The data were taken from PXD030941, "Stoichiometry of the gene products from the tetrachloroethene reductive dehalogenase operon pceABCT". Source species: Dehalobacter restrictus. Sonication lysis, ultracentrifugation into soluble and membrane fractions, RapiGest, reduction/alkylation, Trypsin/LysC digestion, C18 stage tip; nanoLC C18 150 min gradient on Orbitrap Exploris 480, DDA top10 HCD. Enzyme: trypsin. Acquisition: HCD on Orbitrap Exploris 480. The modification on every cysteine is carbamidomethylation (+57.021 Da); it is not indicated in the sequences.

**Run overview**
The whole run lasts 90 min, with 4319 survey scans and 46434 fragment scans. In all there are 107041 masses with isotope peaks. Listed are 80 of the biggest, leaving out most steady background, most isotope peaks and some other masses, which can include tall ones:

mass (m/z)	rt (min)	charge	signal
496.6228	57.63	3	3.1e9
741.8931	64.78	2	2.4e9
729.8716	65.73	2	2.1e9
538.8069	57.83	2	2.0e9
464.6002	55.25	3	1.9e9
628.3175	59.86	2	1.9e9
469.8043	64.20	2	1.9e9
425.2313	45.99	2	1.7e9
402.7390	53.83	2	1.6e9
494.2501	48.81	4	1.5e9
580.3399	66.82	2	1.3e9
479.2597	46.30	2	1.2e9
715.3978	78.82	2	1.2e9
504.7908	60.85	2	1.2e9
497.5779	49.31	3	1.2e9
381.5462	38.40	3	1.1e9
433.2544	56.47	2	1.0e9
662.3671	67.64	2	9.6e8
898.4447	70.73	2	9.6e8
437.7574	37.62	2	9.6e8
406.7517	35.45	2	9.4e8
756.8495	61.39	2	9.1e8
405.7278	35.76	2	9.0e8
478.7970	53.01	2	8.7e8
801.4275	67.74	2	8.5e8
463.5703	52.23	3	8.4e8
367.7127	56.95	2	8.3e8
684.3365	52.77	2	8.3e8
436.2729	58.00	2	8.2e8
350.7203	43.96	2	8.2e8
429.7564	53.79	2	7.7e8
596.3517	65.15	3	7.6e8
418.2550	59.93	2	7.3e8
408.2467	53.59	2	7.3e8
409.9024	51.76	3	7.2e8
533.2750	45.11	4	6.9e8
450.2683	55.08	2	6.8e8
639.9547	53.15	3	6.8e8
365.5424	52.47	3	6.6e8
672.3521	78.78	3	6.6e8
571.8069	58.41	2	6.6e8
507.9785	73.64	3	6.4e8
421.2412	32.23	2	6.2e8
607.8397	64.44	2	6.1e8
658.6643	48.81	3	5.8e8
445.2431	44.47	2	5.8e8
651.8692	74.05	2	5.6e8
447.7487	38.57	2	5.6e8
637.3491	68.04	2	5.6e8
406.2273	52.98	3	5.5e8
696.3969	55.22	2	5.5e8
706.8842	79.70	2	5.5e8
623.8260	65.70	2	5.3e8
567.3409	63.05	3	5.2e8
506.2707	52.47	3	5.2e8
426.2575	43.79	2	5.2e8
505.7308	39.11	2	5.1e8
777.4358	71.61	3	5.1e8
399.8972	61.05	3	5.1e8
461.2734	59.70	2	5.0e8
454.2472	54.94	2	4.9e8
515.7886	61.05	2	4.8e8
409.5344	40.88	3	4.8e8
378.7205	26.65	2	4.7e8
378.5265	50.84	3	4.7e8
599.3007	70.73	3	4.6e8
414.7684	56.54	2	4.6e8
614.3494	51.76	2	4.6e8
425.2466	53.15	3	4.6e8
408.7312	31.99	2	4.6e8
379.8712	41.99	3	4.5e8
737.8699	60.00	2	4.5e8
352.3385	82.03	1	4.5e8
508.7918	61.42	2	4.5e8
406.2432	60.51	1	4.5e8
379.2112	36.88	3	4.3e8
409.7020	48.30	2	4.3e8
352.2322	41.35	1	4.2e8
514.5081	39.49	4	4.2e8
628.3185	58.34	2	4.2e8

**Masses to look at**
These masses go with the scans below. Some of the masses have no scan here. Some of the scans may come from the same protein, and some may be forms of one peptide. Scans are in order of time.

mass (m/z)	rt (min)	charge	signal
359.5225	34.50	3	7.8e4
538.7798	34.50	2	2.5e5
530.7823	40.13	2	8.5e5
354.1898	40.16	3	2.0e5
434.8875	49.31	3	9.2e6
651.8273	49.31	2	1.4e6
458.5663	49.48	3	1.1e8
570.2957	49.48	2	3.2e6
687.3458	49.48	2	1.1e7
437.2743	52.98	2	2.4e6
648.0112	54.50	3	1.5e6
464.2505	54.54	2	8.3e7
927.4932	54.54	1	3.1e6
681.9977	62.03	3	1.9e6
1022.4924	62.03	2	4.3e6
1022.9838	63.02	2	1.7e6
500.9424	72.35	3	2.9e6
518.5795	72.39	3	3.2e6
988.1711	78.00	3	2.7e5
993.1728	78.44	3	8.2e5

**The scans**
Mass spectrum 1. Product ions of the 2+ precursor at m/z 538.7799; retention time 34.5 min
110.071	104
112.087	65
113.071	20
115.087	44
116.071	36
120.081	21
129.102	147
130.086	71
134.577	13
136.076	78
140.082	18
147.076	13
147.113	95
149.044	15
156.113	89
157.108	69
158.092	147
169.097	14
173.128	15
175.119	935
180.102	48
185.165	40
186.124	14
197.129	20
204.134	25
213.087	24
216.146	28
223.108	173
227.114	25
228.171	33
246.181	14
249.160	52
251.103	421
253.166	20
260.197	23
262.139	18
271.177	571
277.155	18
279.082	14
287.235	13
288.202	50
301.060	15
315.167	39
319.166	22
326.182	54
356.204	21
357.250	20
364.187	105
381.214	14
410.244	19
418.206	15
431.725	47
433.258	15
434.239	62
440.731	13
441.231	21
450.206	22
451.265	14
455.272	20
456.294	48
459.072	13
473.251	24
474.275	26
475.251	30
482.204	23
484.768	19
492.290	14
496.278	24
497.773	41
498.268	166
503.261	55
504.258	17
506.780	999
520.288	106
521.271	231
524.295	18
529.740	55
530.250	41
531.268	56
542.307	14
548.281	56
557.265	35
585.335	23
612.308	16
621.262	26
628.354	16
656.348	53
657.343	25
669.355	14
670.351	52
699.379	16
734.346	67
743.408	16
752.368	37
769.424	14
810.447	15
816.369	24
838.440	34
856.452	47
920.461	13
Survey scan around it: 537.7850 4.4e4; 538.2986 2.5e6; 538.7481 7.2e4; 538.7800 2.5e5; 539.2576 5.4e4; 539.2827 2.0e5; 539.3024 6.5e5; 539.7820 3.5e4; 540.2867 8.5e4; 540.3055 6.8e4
Labelled peaks: y1 175.119; y4 456.294; y5 585.335; y8 920.461; b5 621.262; b6 734.346; y1-18 157.108; y1-17 158.092; y3-17 326.182; y6-17 669.355; y7-64 769.424; y8-64 856.452; b2-17 227.114; b5-64 557.265; b6-64 670.351; b8-64 838.440; a2 216.146; precursor-64(2+) 506.780; int. TELP 441.231; Imm-R-17 112.087
Leading candidate: RSM(ox)TELPAR
Confidence in the match: 0.98
Competing matches: none close

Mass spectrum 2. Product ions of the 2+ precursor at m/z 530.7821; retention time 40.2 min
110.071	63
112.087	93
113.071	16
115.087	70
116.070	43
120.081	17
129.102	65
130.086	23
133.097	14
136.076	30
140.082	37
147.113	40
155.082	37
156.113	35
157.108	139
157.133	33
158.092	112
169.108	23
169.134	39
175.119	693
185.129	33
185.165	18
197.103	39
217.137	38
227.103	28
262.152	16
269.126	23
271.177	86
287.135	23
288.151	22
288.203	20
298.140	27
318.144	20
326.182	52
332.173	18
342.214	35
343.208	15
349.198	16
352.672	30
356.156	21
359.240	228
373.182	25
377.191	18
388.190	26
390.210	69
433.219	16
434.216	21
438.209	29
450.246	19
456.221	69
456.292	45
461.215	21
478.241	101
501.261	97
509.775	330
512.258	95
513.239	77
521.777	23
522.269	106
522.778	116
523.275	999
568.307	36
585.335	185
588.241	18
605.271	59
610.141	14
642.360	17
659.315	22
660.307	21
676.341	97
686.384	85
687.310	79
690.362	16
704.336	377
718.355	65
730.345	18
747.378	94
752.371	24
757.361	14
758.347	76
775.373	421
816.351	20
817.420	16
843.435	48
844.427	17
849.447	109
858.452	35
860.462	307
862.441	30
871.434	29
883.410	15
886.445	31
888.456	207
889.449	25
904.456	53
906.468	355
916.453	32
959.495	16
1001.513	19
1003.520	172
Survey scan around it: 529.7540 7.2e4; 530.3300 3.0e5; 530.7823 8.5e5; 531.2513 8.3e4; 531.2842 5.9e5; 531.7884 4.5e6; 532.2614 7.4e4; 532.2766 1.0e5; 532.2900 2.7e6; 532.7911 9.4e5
Against scan 1, the neutral mass is about 16.00 Da lighter. Recurring here: that scan's y1, y4 and y5. Moved by the same mass: scan 1's b5 to 605.271, b6 to 718.355, y8 to 904.456.
Labelled peaks: y1 175.119; y3 343.208; y4 456.292; y5 585.335; y6 686.384; y7 817.420; y8 904.456; b5 605.271; b6 718.355; b8 886.445; y1-18 157.108; y1-17 158.092; y3-17 326.182; y5-17 568.307; b5-17 588.241; a6 690.362; a8 858.452; precursor-18(2+) 521.777; precursor-17(2+) 522.269; Imm-R-17 112.087
Leading candidate: RSMTELPAR
Confidence in the match: 0.99
Competing matches: none close

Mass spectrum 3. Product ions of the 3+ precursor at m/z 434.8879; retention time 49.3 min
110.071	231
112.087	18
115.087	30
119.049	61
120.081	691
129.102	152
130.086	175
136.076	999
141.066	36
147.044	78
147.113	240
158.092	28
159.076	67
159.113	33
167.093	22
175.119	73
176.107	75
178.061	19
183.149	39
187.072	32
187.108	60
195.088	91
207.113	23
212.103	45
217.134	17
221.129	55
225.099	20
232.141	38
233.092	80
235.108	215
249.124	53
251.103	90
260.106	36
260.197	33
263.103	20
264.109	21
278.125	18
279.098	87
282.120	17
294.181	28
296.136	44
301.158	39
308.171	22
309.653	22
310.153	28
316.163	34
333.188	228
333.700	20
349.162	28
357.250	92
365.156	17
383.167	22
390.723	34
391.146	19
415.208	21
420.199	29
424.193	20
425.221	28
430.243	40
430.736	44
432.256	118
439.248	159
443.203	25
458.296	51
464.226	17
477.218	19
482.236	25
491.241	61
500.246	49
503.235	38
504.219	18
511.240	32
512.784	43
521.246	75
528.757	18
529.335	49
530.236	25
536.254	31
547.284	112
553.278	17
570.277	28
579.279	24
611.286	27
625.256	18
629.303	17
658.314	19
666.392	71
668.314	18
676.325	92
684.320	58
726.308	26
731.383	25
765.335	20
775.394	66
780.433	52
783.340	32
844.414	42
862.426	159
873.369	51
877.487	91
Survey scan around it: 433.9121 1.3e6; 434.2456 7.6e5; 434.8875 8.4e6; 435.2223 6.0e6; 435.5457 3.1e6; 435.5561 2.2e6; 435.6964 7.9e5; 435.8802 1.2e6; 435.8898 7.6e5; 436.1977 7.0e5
Labelled peaks: y1 147.113; y2 260.197; y3 357.250; y4 458.296; y5 529.335; y6 666.392; y6(2+) 333.700; y7 780.433; y7(2+) 390.723; y8 877.487; y8(2+) 439.248; y9(2+) 512.784; b2 279.098; y1-18 129.102; y1-17 130.086; y8-18(2+) 430.243; y8-17(2+) 430.736; a2 251.103; int. PN 212.103; int. DF-28 235.108; int. DF 263.103; int. HAT 310.153; int. PNH 349.162; int. PNHA 420.199; int. NHAT 424.193; int. PNHAT 521.246; Imm-H 110.071; Imm-F 120.081; Imm-Y 136.076
Leading candidate: YDFPNHATPIK
Confidence in the match: 0.99
Competing matches: none close

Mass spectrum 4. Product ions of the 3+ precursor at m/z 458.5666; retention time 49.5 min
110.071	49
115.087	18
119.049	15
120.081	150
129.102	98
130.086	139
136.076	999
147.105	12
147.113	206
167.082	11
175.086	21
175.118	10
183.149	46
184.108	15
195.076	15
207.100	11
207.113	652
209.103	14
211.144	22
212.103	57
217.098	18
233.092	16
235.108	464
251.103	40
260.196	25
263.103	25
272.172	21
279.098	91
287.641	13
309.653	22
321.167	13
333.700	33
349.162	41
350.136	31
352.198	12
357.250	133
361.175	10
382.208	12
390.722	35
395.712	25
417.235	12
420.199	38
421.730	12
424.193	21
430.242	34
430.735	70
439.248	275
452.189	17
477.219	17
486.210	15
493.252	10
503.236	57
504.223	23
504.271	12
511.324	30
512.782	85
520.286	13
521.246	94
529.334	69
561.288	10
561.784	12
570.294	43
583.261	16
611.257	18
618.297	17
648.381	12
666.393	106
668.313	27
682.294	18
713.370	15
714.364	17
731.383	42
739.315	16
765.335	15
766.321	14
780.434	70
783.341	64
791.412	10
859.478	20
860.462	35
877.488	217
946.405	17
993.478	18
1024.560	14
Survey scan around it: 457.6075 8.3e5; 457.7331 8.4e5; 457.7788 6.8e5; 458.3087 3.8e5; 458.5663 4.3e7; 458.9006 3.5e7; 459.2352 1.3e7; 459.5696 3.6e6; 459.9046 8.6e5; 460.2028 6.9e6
Compared with scan 3, this peptide measures about 71.04 Da heavier. Recurring here: scan 3's y5, y6, y6(2+), y7, y7(2+), y8, y8(2+) and y9(2+). Shifted by that mass: that scan's b2 to 350.136 (b3 here).
Labelled peaks: y1 147.113; y2 260.196; y3 357.250; y5 529.334; y6 666.393; y6(2+) 333.700; y7 780.434; y7(2+) 390.722; y8 877.488; y8(2+) 439.248; y9 1024.560; y9(2+) 512.782; y10(2+) 570.294; b2 235.108; b3 350.136; y1-18 129.102; y1-17 130.086; y5-18 511.324; y6-18 648.381; y7-17(2+) 382.208; y8-18 859.478; y8-17 860.462; y8-18(2+) 430.242; y8-17(2+) 430.735; y9-17(2+) 504.271; y10-18(2+) 561.288; y10-17(2+) 561.784; b2-18 217.098; a2 207.113; int. PI-28 183.149; int. PN-28 184.108; int. HA 209.103; int. PI 211.144; int. PN 212.103; int. YD-28 251.103; int. DF 263.103; int. YD 279.098; int. PNH 349.162; int. PNHA 420.199; int. NHAT 424.193; int. PNHAT 521.246; int. PNHATP 618.297; Imm-H 110.071; Imm-F 120.081; Imm-Y 136.076
Leading candidate: AYDFPNHATPIK
Confidence in the match: 0.99
Competing matches: none close

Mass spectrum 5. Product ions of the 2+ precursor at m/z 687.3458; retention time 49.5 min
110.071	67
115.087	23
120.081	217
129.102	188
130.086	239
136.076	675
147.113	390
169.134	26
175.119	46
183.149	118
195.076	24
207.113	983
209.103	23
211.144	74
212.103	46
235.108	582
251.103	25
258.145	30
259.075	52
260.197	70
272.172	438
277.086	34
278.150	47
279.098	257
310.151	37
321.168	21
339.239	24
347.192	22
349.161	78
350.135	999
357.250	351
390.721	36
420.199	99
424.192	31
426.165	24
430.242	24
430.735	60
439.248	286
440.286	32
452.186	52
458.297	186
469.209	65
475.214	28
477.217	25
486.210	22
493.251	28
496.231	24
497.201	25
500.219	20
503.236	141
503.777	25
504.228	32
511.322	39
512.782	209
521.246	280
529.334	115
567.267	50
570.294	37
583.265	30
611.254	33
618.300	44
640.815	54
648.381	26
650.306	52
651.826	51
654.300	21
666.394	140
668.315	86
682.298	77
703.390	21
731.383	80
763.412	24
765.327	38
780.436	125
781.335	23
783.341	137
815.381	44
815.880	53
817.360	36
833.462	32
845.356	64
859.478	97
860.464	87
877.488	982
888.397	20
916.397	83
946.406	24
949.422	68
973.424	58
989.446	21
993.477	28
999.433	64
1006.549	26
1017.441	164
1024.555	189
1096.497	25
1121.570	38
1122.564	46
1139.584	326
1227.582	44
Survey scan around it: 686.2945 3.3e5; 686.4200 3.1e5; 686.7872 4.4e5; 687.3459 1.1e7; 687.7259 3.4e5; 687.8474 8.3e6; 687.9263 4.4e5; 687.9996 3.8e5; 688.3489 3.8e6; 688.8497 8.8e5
Same neutral mass as scan 4, in a different charge state and at about the same time. The peaks in common include that scan's y6, y7, y7(2+), y8, y8(2+), y9, y9(2+) and y10(2+).
Labelled peaks: y1 147.113; y2 260.197; y3 357.250; y4 458.297; y5 529.334; y6 666.394; y7 780.436; y7(2+) 390.721; y8 877.488; y8(2+) 439.248; y9 1024.555; y9(2+) 512.782; y10 1139.584; y10(2+) 570.294; y11(2+) 651.826; b2 235.108; b3 350.135; b4 497.201; b7 845.356; b8 916.397; b9 1017.441; b11 1227.582; y1-18 129.102; y1-17 130.086; y3-18 339.239; y4-18 440.286; y5-18 511.322; y6-18 648.381; y7-17 763.412; y8-18 859.478; y8-17 860.464; y8-18(2+) 430.242; y8-17(2+) 430.735; y9-18 1006.549; y9-18(2+) 503.777; y10-18 1121.570; y10-17 1122.564; b9-18 999.433; b9-18(2+) 500.219; a2 207.113; a4 469.209; a7 817.360; a8 888.397; a9 989.446; int. PI-28 183.149; int. HA 209.103; int. PI 211.144; int. PN 212.103; int. YD-28 251.103; int. YD 279.098; int. HAT 310.151; int. PNH 349.161; int. PNHA 420.199; int. NHAT 424.192; int. YDF 426.165; int. FPNH 496.231; int. PNHAT 521.246; int. PNHATP 618.300; Imm-H 110.071; Imm-F 120.081; Imm-Y 136.076
Leading candidate: AYDFPNHATPIK
Confidence in the match: 0.99
Competing matches: none close

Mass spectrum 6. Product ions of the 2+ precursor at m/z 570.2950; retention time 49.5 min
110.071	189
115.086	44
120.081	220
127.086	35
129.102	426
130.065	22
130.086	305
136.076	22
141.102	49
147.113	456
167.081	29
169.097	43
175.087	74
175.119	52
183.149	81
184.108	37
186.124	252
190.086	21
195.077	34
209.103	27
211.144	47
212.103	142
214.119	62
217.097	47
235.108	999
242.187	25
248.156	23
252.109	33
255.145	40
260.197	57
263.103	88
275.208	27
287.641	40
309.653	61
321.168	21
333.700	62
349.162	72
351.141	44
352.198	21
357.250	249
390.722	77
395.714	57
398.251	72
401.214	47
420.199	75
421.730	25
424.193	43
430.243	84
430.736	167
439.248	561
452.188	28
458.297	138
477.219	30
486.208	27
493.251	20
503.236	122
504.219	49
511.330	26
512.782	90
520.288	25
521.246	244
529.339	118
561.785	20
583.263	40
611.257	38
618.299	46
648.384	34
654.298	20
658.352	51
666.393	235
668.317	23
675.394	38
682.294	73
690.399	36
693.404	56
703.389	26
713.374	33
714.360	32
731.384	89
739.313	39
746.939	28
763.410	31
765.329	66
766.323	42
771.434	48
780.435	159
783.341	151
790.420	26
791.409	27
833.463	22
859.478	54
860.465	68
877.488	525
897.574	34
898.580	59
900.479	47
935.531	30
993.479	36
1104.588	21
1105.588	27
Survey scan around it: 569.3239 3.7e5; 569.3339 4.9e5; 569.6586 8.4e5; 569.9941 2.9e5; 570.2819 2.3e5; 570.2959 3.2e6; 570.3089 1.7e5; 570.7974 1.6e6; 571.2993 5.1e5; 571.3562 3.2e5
Compared with scan 3, this peptide measures about 163.07 Da lighter. Recurring here: scan 3's y5, y6, y6(2+), y7, y7(2+), y8, y8(2+) and y9(2+).
Labelled peaks: y1 147.113; y2 260.197; y3 357.250; y4 458.297; y5 529.339; y6 666.393; y6(2+) 333.700; y7 780.435; y7(2+) 390.722; y8 877.488; y8(2+) 439.248; y9(2+) 512.782; b2 263.103; b5 611.257; b6 682.294; b7 783.341; b9 993.479; y1-18 129.102; y1-17 130.086; y2-18 242.187; y6-18 648.384; y7-17 763.410; y8-18 859.478; y8-17 860.465; y8-18(2+) 430.243; y8-17(2+) 430.736; b7-18 765.329; a2 235.108; a5 583.263; a6 654.298; precursor-17(2+) 561.785; int. PI-28 183.149; int. PN-28 184.108; int. HA 209.103; int. PI 211.144; int. PN 212.103; int. NH 252.109; int. PNH 349.162; int. PNHA 420.199; int. NHAT 424.193; int. PNHAT 521.246; int. PNHATP 618.299; Imm-H 110.071; Imm-F 120.081
Leading candidate: DFPNHATPIK
Confidence in the match: 0.99
Competing matches: none close

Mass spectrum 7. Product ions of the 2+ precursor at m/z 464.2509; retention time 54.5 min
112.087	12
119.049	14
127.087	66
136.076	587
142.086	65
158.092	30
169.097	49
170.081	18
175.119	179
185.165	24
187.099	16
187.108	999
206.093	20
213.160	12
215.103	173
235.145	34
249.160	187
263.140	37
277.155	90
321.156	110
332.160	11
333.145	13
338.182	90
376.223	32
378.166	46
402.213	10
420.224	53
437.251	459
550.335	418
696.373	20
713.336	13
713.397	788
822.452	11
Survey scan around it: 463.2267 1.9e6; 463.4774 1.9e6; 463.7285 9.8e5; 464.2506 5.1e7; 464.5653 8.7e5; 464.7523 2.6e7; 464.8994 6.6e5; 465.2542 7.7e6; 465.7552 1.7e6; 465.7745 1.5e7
Labelled peaks: y1 175.119; y2 338.182; y3 437.251; y4 550.335; y5 713.397; b2 215.103; b3 378.166; y1-17 158.092; y2-17 321.156; y3-17 420.224; y5-17 696.373; a2 187.108; int. IV-28 185.165; int. IV 213.160; int. VY-28 235.145; int. YI-28 249.160; int. VY 263.140; int. YI 277.155; int. VYI 376.223; Imm-R-17 112.087; Imm-Y 136.076
Leading candidate: DVYIVYR
Confidence in the match: 0.99
Competing matches: none close

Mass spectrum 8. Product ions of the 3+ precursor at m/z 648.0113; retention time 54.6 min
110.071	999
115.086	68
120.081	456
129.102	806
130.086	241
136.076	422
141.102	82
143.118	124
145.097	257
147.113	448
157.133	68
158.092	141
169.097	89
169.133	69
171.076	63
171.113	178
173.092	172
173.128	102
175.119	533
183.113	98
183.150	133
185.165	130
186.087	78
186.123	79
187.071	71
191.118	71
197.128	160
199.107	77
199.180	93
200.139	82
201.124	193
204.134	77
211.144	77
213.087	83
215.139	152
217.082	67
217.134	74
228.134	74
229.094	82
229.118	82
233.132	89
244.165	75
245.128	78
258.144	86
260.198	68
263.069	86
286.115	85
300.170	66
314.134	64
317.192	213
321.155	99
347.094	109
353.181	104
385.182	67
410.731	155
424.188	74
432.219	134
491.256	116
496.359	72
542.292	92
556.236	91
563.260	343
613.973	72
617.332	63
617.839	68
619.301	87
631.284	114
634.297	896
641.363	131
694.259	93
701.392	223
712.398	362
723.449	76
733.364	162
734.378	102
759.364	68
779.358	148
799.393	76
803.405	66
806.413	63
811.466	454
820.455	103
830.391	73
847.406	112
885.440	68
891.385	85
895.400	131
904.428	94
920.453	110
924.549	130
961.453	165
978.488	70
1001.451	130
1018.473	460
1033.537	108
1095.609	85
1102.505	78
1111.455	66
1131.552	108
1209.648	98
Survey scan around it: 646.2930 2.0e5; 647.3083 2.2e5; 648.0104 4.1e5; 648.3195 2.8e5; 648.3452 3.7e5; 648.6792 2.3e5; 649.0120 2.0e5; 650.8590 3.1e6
Labelled peaks: y1 175.119; y3 317.192; y4 432.219; y5 563.260; y6 634.297; y7 733.364; y8 847.406; y9 904.428; y10 961.453; y11 1018.473; y12 1131.552; b5 542.292; b6 641.363; b7 712.398; b8 811.466; b9 924.549; b12 1095.609; b13 1209.648; y1-17 158.092; y11-17 1001.451; b2-17 211.144; b4-17(2+) 199.107; int. LGG 228.134; int. GGN 229.094; int. GGGN 286.115
Leading candidate: KVGEQVAVLGGGNVAMDAAR
Confidence in the match: 0.99
Competing matches: none close

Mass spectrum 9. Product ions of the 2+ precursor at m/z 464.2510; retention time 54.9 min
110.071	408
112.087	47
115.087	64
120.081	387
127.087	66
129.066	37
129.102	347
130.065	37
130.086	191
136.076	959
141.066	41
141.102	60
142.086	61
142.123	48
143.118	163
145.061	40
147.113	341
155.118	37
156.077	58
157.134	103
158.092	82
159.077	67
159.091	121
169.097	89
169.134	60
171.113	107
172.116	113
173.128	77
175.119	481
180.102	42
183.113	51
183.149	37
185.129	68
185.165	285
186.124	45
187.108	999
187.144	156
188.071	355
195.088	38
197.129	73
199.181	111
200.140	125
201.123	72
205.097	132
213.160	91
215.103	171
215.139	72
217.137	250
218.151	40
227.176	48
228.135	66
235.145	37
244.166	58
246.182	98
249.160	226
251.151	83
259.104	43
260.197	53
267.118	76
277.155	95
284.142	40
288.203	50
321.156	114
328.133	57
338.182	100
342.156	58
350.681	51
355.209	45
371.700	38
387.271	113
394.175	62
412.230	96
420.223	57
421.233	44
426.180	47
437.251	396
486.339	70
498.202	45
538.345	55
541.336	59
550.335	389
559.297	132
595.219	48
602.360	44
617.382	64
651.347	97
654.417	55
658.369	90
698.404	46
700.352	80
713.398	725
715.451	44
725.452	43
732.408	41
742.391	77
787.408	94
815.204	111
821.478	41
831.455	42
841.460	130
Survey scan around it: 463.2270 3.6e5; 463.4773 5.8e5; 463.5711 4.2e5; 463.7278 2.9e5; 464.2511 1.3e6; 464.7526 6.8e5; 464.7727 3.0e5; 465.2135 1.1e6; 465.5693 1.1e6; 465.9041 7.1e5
The same precursor as scan 7 and at about the same time. The peaks in common include scan 7's b2, y1, y2, y3, y4 and y5.
Labelled peaks: y1 175.119; y2 338.182; y3 437.251; y4 550.335; y5 713.398; b2 215.103; y1-17 158.092; y2-17 321.156; y3-17 420.223; a2 187.108; Imm-R-17 112.087; Imm-Y 136.076
Leading candidate: DVYIVYR
Confidence in the match: 0.98
Competing matches: none close

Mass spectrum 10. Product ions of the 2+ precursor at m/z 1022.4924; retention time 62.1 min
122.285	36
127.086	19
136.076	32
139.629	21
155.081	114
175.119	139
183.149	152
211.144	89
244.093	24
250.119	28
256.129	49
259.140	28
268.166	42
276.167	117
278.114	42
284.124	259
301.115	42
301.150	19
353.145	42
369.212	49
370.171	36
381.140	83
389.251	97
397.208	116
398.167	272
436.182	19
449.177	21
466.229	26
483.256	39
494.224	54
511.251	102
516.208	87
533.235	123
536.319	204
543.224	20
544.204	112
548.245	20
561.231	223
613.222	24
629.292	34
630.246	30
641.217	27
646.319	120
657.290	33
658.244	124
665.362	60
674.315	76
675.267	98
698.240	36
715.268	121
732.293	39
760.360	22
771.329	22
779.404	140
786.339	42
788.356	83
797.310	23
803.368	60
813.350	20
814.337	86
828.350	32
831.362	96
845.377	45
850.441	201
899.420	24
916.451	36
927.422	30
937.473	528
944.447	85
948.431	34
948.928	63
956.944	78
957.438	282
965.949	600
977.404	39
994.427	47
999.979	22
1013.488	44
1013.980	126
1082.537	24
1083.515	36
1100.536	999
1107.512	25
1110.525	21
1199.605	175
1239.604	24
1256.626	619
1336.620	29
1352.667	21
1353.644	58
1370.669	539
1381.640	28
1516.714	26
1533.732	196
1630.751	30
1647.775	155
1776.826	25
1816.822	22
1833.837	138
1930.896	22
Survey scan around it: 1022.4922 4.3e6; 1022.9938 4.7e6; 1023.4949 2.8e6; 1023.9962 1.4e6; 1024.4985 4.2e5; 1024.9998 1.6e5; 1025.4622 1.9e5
Labelled peaks: y1 175.119; y2 276.167; y3 389.251; y4 536.319; y5 665.362; y6 779.404; y7 850.441; y8 937.473; y9 1100.536; y10 1199.605; y11 1256.626; y12 1370.669; y13 1533.732; y14 1647.775; y15 1776.826; y16 1833.837; y17 1930.896; y17(2+) 965.949; b2 211.144; b3 268.166; b4 397.208; b5 511.251; b6 674.315; b7 788.356; b8 845.377; b9 944.447; b10 1107.512; y2-17 259.140; y9-17 1083.515; y11-17 1239.604; y12-18 1352.667; y12-17 1353.644; y13-17 1516.714; y14-17 1630.751; y16-17 1816.822; y17-18(2+) 956.944; y17-17(2+) 957.438; b5-17 494.224; b6-17 657.290; b7-17 771.329; b8-17 828.350; b9-17 927.422; a2 183.149; a4 369.212; a5 483.256; a6 646.319; a7 760.360; a9 916.451; precursor-18(2+) 1013.488; precursor-17(2+) 1013.980; int. PG-28 127.086; int. PG 155.081; int. EN 244.093; int. NY-28 250.119; int. NY 278.114; int. PGE 284.124; int. GEN 301.115; int. PGEN 398.167; int. YSAN 436.182; int. NYNG 449.177; int. PGENY 561.231; Imm-Y 136.076
Leading candidate: IPGENYNGVYSANEFLTR
Confidence in the match: 0.99
Competing matches: none close

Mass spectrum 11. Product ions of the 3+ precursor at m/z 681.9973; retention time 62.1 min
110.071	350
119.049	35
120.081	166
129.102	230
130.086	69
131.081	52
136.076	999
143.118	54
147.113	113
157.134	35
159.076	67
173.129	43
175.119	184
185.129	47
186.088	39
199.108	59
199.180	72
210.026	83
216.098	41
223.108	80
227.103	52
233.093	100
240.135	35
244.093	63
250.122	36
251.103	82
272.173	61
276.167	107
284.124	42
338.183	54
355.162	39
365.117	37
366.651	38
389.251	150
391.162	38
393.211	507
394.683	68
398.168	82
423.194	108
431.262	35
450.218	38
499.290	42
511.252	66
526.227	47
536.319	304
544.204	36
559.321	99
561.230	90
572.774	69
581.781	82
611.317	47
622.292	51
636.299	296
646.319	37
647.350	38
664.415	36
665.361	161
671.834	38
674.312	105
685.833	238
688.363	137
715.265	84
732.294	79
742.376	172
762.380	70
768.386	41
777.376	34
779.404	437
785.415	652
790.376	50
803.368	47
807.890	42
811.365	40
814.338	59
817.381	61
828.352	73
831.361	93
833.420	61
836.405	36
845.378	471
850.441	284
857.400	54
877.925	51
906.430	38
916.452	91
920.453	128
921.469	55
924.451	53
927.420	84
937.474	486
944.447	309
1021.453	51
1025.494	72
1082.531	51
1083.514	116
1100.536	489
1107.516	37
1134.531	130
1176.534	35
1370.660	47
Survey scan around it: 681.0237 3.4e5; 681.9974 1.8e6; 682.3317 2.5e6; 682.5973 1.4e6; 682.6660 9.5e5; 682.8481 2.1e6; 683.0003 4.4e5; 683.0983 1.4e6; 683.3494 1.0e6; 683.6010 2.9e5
The same neutral mass as scan 10, in a different charge state and at about the same time. Shared peaks include scan 10's y3, y4, y5, y6, y7, y8, y9 and y12.
Labelled peaks: y1 175.119; y2 276.167; y3 389.251; y4 536.319; y5 665.361; y6 779.404; y7 850.441; y8 937.474; y9 1100.536; y12 1370.660; y12(2+) 685.833; b5 511.252; b6 674.312; b8 845.378; b9 944.447; b10 1107.516; y5-18 647.350; y6-17 762.380; y7-17 833.420; y8-17 920.453; y9-18 1082.531; y9-17 1083.514; b8-17 828.352; b9-17 927.420; b11-18 1176.534; a6 646.319; a8 817.381; a9 916.452; int. SA-28 131.081; int. SA 159.076; int. AN 186.088; int. EN-28 216.098; int. YS-28 223.108; int. YS-18 233.093; int. EN 244.093; int. YS 251.103; int. PGE 284.124; int. NEF 391.162; int. PGEN 398.168; int. PGENY 561.230; Imm-F 120.081; Imm-Y 136.076
Leading candidate: IPGENYNGVYSANEFLTR
Confidence in the match: 0.99
Competing matches: none close
Likely co-fragmented peptide: KQEIYDEDLHVLMGTGIPEQNGIK/4 at m/z 682.60, with y1 147.113; y4 431.262; b4 499.290; y5 559.321; y6 688.363; b6 777.376; y7 785.415; b8 1021.453; b9 1134.531

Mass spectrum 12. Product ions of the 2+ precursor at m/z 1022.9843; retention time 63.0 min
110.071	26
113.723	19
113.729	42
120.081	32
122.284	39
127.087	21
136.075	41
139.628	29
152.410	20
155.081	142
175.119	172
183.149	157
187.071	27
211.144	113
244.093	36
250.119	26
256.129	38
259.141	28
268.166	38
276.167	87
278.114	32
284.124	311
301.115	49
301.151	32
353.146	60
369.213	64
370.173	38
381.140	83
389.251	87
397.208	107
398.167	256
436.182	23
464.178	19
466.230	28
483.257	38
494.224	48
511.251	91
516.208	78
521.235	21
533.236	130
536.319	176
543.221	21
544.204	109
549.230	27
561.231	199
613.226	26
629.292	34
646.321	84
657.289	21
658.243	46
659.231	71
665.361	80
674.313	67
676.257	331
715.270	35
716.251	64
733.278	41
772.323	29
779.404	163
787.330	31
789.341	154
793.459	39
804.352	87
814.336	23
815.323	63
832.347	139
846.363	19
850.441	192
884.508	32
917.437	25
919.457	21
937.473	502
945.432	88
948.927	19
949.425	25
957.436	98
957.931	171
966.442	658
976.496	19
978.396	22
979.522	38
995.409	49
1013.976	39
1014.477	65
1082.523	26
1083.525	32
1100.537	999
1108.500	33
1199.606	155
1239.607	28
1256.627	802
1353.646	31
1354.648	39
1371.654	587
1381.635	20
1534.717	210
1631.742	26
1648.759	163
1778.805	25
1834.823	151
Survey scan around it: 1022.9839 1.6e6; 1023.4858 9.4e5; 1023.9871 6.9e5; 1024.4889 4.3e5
Relative to scan 10, the neutral mass is about 0.98 Da heavier. Shared peaks include that scan's y4, y5, y6, y7, y8, y9, y10 and y11. Moved by the same mass: that scan's b7 to 789.341, b8 to 846.363, b9 to 945.432, b10 to 1108.500, y12 to 1371.654.
Labelled peaks: y1 175.119; y2 276.167; y3 389.251; y4 536.319; y5 665.361; y6 779.404; y7 850.441; y8 937.473; y9 1100.537; y10 1199.606; y11 1256.627; y12 1371.654; y13 1534.717; y14 1648.759; y16 1834.823; y17(2+) 966.442; b2 211.144; b3 268.166; b4 397.208; b5 511.251; b6 674.313; b7 789.341; b8 846.363; b9 945.432; b10 1108.500; y2-17 259.141; y8-18 919.457; y9-18 1082.523; y11-17 1239.607; y12-18 1353.646; y14-17 1631.742; y17-18(2+) 957.436; y17-17(2+) 957.931; b5-17 494.224; b6-17 657.289; a2 183.149; a4 369.213; a5 483.257; a6 646.321; a9 917.437; precursor-18(2+) 1013.976; precursor-17(2+) 1014.477; int. PG-28 127.087; int. PG 155.081; int. GE 187.071; int. EN 244.093; int. NY-28 250.119; int. NY 278.114; int. PGE 284.124; int. GEN 301.115; int. PGEN 398.167; int. YSAN 436.182; int. GENY 464.178; int. PGENY 561.231; int. PGENYN(deam) 676.257; Imm-F 120.081; Imm-Y 136.075; y9-18 M+1 1083.525; y12-18 M+1 1354.648
Leading candidate: IPGENYN(deam)GVYSANEFLTR
Confidence in the match: 0.99
Competing matches: none close

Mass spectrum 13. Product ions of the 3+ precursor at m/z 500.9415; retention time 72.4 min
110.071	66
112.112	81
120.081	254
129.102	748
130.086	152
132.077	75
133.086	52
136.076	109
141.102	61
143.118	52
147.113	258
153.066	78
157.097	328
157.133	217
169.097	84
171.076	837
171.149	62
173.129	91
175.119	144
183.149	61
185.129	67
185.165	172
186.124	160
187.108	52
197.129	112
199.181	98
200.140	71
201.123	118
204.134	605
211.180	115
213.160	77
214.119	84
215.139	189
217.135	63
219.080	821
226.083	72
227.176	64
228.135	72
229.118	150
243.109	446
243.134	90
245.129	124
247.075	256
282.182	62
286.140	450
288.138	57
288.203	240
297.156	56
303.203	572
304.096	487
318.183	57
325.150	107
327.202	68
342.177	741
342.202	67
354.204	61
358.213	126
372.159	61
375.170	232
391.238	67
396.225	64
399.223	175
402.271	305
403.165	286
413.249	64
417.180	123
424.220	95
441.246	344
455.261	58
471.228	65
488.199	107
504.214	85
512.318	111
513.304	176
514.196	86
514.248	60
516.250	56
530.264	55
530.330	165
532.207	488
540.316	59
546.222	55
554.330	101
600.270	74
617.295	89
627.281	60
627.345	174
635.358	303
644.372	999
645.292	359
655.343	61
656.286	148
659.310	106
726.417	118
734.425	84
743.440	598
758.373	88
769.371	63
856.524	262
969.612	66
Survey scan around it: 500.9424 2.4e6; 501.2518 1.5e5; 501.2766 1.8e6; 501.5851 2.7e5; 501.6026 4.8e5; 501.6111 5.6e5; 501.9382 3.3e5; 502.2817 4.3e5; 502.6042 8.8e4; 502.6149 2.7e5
Labelled peaks: y1 147.113; y2 204.134; y3 303.203; y4 402.271; y5 530.330; y6 644.372; y7 743.440; y8 856.524; y9 969.612; b2 247.075; b3 304.096; b4 403.165; b5 532.207; b6 645.292; b7 758.373; y1-18 129.102; y1-17 130.086; y2-18 186.124; y2-17 187.108; y5-17 513.304; y6-17 627.345; y7-17 726.417; b5-18 514.196; b6-18 627.281; a2 219.080; a4 375.170; a5 504.214; a6 617.295; int. GV 157.097; int. LV-28 185.165; int. IL-28 199.181; int. QV-28 200.140; int. VE-28 201.123; int. LV 213.160; int. VN 214.119; int. EI-28 215.139; int. IL 227.176; int. QV 228.135; int. VE 229.118; int. NQ 243.109; int. EI 243.134; int. GVE 286.140; int. MGV 288.138; int. LVN 327.202; int. VNQ 342.177; int. VEI 342.202; int. GVEI 399.223; int. MGVE 417.180; int. VNQV 441.246; int. LVNQ 455.261
Leading candidate: DMGVEILVNQVVGK
Confidence in the match: 0.99
Competing matches: none close

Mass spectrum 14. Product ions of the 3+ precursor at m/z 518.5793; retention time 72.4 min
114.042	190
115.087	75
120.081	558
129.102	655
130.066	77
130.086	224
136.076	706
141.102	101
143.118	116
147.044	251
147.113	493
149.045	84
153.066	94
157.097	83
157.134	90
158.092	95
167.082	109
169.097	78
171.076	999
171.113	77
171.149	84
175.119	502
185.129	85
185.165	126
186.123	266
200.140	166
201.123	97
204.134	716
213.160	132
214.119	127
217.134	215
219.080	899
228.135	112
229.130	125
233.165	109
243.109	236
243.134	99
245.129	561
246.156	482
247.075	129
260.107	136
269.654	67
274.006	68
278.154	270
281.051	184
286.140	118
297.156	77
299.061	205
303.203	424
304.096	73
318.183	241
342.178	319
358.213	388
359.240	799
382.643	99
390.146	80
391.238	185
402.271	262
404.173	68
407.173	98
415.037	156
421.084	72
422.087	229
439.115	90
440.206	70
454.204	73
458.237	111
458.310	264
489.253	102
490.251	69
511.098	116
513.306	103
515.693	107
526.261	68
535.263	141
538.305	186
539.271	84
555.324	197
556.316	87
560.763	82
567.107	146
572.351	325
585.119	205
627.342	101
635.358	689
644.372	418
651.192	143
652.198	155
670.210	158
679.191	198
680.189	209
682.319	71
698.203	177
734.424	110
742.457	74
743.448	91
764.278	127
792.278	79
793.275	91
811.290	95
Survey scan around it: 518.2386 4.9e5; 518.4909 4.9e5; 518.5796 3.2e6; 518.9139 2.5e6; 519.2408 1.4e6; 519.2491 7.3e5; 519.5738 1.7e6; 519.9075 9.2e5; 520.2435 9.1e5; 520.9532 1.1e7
Relative to scan 13, this peptide measures about 52.91 Da heavier. Recurring here: scan 13's b2, b3, y1, y2, y3, y4, y6 and y7. Shifted by that mass: that scan's b5 to 585.119, b6 to 698.203, b7 to 811.290.
Labelled peaks: y1 147.113; y2 204.134; y3 303.203; y4 402.271; y6 644.372; y7 743.448; b2 247.075; b3 304.096; b5 585.119; b6 698.203; b7 811.290; y1-18 129.102; y1-17 130.086; y2-18 186.123; y5-17 513.306; y6-17 627.342; b5-18 567.107; b6-18 680.189; b7-18 793.275; a2 219.080; a6 670.210; int. VNQ 342.178
Leading candidate: DMGVEILVNQVVGK with an iron(III) ion in place of three protons (+52.911 Da); the site is not settled
Confidence in the match: 0.90
Competing matches: none close

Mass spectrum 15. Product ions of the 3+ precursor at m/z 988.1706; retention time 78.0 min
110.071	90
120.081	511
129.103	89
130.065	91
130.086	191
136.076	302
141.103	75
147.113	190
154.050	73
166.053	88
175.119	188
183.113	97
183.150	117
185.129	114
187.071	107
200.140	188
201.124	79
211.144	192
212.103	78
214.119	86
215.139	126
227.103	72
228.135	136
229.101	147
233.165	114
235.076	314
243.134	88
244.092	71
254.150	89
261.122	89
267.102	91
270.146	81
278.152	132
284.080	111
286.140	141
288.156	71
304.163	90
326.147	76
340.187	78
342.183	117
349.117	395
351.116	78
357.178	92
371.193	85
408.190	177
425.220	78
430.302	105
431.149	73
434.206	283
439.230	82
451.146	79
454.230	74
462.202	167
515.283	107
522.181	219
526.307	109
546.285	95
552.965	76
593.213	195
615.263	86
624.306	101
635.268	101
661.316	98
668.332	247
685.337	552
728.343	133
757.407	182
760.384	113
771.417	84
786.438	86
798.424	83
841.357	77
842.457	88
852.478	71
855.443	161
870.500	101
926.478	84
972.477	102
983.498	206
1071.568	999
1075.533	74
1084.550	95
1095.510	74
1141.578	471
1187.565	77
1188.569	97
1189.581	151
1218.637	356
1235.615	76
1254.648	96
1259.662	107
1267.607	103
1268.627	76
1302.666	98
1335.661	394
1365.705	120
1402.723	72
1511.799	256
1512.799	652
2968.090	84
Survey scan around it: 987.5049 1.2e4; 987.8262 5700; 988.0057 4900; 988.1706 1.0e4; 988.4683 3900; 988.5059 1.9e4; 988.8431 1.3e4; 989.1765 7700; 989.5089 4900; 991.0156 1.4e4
Labelled peaks: y1 147.113; y2 278.152; y3 425.220; y5 685.337; y6 798.424; y7 855.443; y8 926.478; y9 983.498; y10 1084.550; y11 1141.578; y12 1254.648; b2 201.124; b3 288.156; b5 515.283; b7 757.407; b8 870.500; y1-18 129.103; y1-17 130.086; y2-17 261.122; y3-17 408.190; b2-18 183.113; b3-18 270.146; b8-18 852.478; int. AN(deam)G 244.092; int. DAV 286.140; int. VQE 357.178; int. QEL 371.193; int. N(deam)GYD 451.146; Imm-F 120.081; Imm-Y 136.076
Leading candidate: VTSVQELLAN(deam)GYDAVFIGTGAGLPYFMK
Confidence in the match: 0.90
Competing matches: none close

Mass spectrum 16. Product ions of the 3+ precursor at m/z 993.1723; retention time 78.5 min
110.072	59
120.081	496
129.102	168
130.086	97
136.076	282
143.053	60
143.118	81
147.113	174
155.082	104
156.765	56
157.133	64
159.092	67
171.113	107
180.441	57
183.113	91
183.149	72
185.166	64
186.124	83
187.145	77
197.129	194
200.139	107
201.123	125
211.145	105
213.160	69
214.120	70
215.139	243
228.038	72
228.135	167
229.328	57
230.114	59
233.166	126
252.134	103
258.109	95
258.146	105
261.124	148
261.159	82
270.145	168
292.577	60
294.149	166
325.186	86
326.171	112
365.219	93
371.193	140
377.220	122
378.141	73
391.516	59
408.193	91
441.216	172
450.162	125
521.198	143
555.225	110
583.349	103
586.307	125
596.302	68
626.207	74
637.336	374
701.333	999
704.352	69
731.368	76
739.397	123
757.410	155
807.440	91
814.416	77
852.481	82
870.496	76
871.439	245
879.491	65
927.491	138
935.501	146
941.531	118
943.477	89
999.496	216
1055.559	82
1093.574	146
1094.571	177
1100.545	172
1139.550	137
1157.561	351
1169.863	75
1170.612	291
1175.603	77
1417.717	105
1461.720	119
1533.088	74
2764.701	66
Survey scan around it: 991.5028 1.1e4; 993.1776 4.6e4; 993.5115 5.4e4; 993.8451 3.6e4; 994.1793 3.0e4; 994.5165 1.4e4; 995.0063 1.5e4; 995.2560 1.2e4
Compared with scan 15, the neutral mass is about 15.01 Da heavier. Shared peaks include that scan's b2, b7, b8 and y1.
Labelled peaks: y1 147.113; y2 294.149; y3 441.216; y5 701.333; y6 814.416; y7 871.439; y9 999.496; y10 1100.545; y11 1157.561; y13 1417.717; b2 201.123; b7 757.410; b8 870.496; b9 941.531; b14 1461.720; y1-18 129.102; y1-17 130.086; y3-64 377.220; y5-64 637.336; y7-64 807.440; y9-64 935.501; y11-64 1093.574; y11-18 1139.550; b2-18 183.113; b3-18 270.145; b7-18 739.397; b8-18 852.481; int. AV-28 143.118; int. AV 171.113; int. LP-28 183.149; int. VQ-28 200.139; int. LP 211.145; int. VQ 228.135; int. TGA 230.114; int. FI-28 233.166; int. QE 258.109; int. PY 261.124; int. FI 261.159; int. QEL 371.193; int. PYF 408.193; int. NGYD 450.162; int. PYFM(ox) 555.225; Imm-F 120.081; Imm-Y 136.076; y11-64 M+1 1094.571
Leading candidate: VTSVQELLANGYDAVFIGTGAGLPYFM(ox)K
Confidence in the match: 0.99
Competing matches: none close

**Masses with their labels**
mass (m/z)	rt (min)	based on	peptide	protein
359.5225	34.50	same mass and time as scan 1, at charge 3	RSM(ox)TELPAR	gltA
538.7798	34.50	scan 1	RSM(ox)TELPAR	gltA
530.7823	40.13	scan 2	RSMTELPAR	gltA
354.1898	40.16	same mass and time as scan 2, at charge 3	RSMTELPAR	gltA
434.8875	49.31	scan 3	YDFPNHATPIK	gltA
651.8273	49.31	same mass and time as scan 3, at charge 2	YDFPNHATPIK	gltA
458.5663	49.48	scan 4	AYDFPNHATPIK	gltA
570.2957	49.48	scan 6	DFPNHATPIK	gltA
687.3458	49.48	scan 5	AYDFPNHATPIK	gltA
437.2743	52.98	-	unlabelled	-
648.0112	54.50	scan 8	KVGEQVAVLGGGNVAMDAAR	gltA
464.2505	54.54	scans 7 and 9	DVYIVYR	gltA
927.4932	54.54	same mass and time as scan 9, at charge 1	DVYIVYR	gltA
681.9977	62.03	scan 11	IPGENYNGVYSANEFLTR	gltA
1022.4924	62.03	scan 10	IPGENYNGVYSANEFLTR	gltA
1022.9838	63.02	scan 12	IPGENYN(deam)GVYSANEFLTR	gltA
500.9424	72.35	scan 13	DMGVEILVNQVVGK	gltA
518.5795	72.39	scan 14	DMGVEILVNQVVGK plus an iron(III) ion in place of three protons (+52.911 Da), site not determined	gltA
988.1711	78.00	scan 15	VTSVQELLAN(deam)GYDAVFIGTGAGLPYFMK	gltA
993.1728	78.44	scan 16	VTSVQELLANGYDAVFIGTGAGLPYFM(ox)K	gltA

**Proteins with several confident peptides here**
- Scans 1, 2, 3, 4, 5, 6, 7, 8, 9, 10, 11, 12, 13, 14, 15 and 16: 9 peptides of NADPH-dependent glutamate synthase (gltA, A0A857DIQ5). These scans cover residues 201-260, 266-296 and 305-320 of its 462 residues.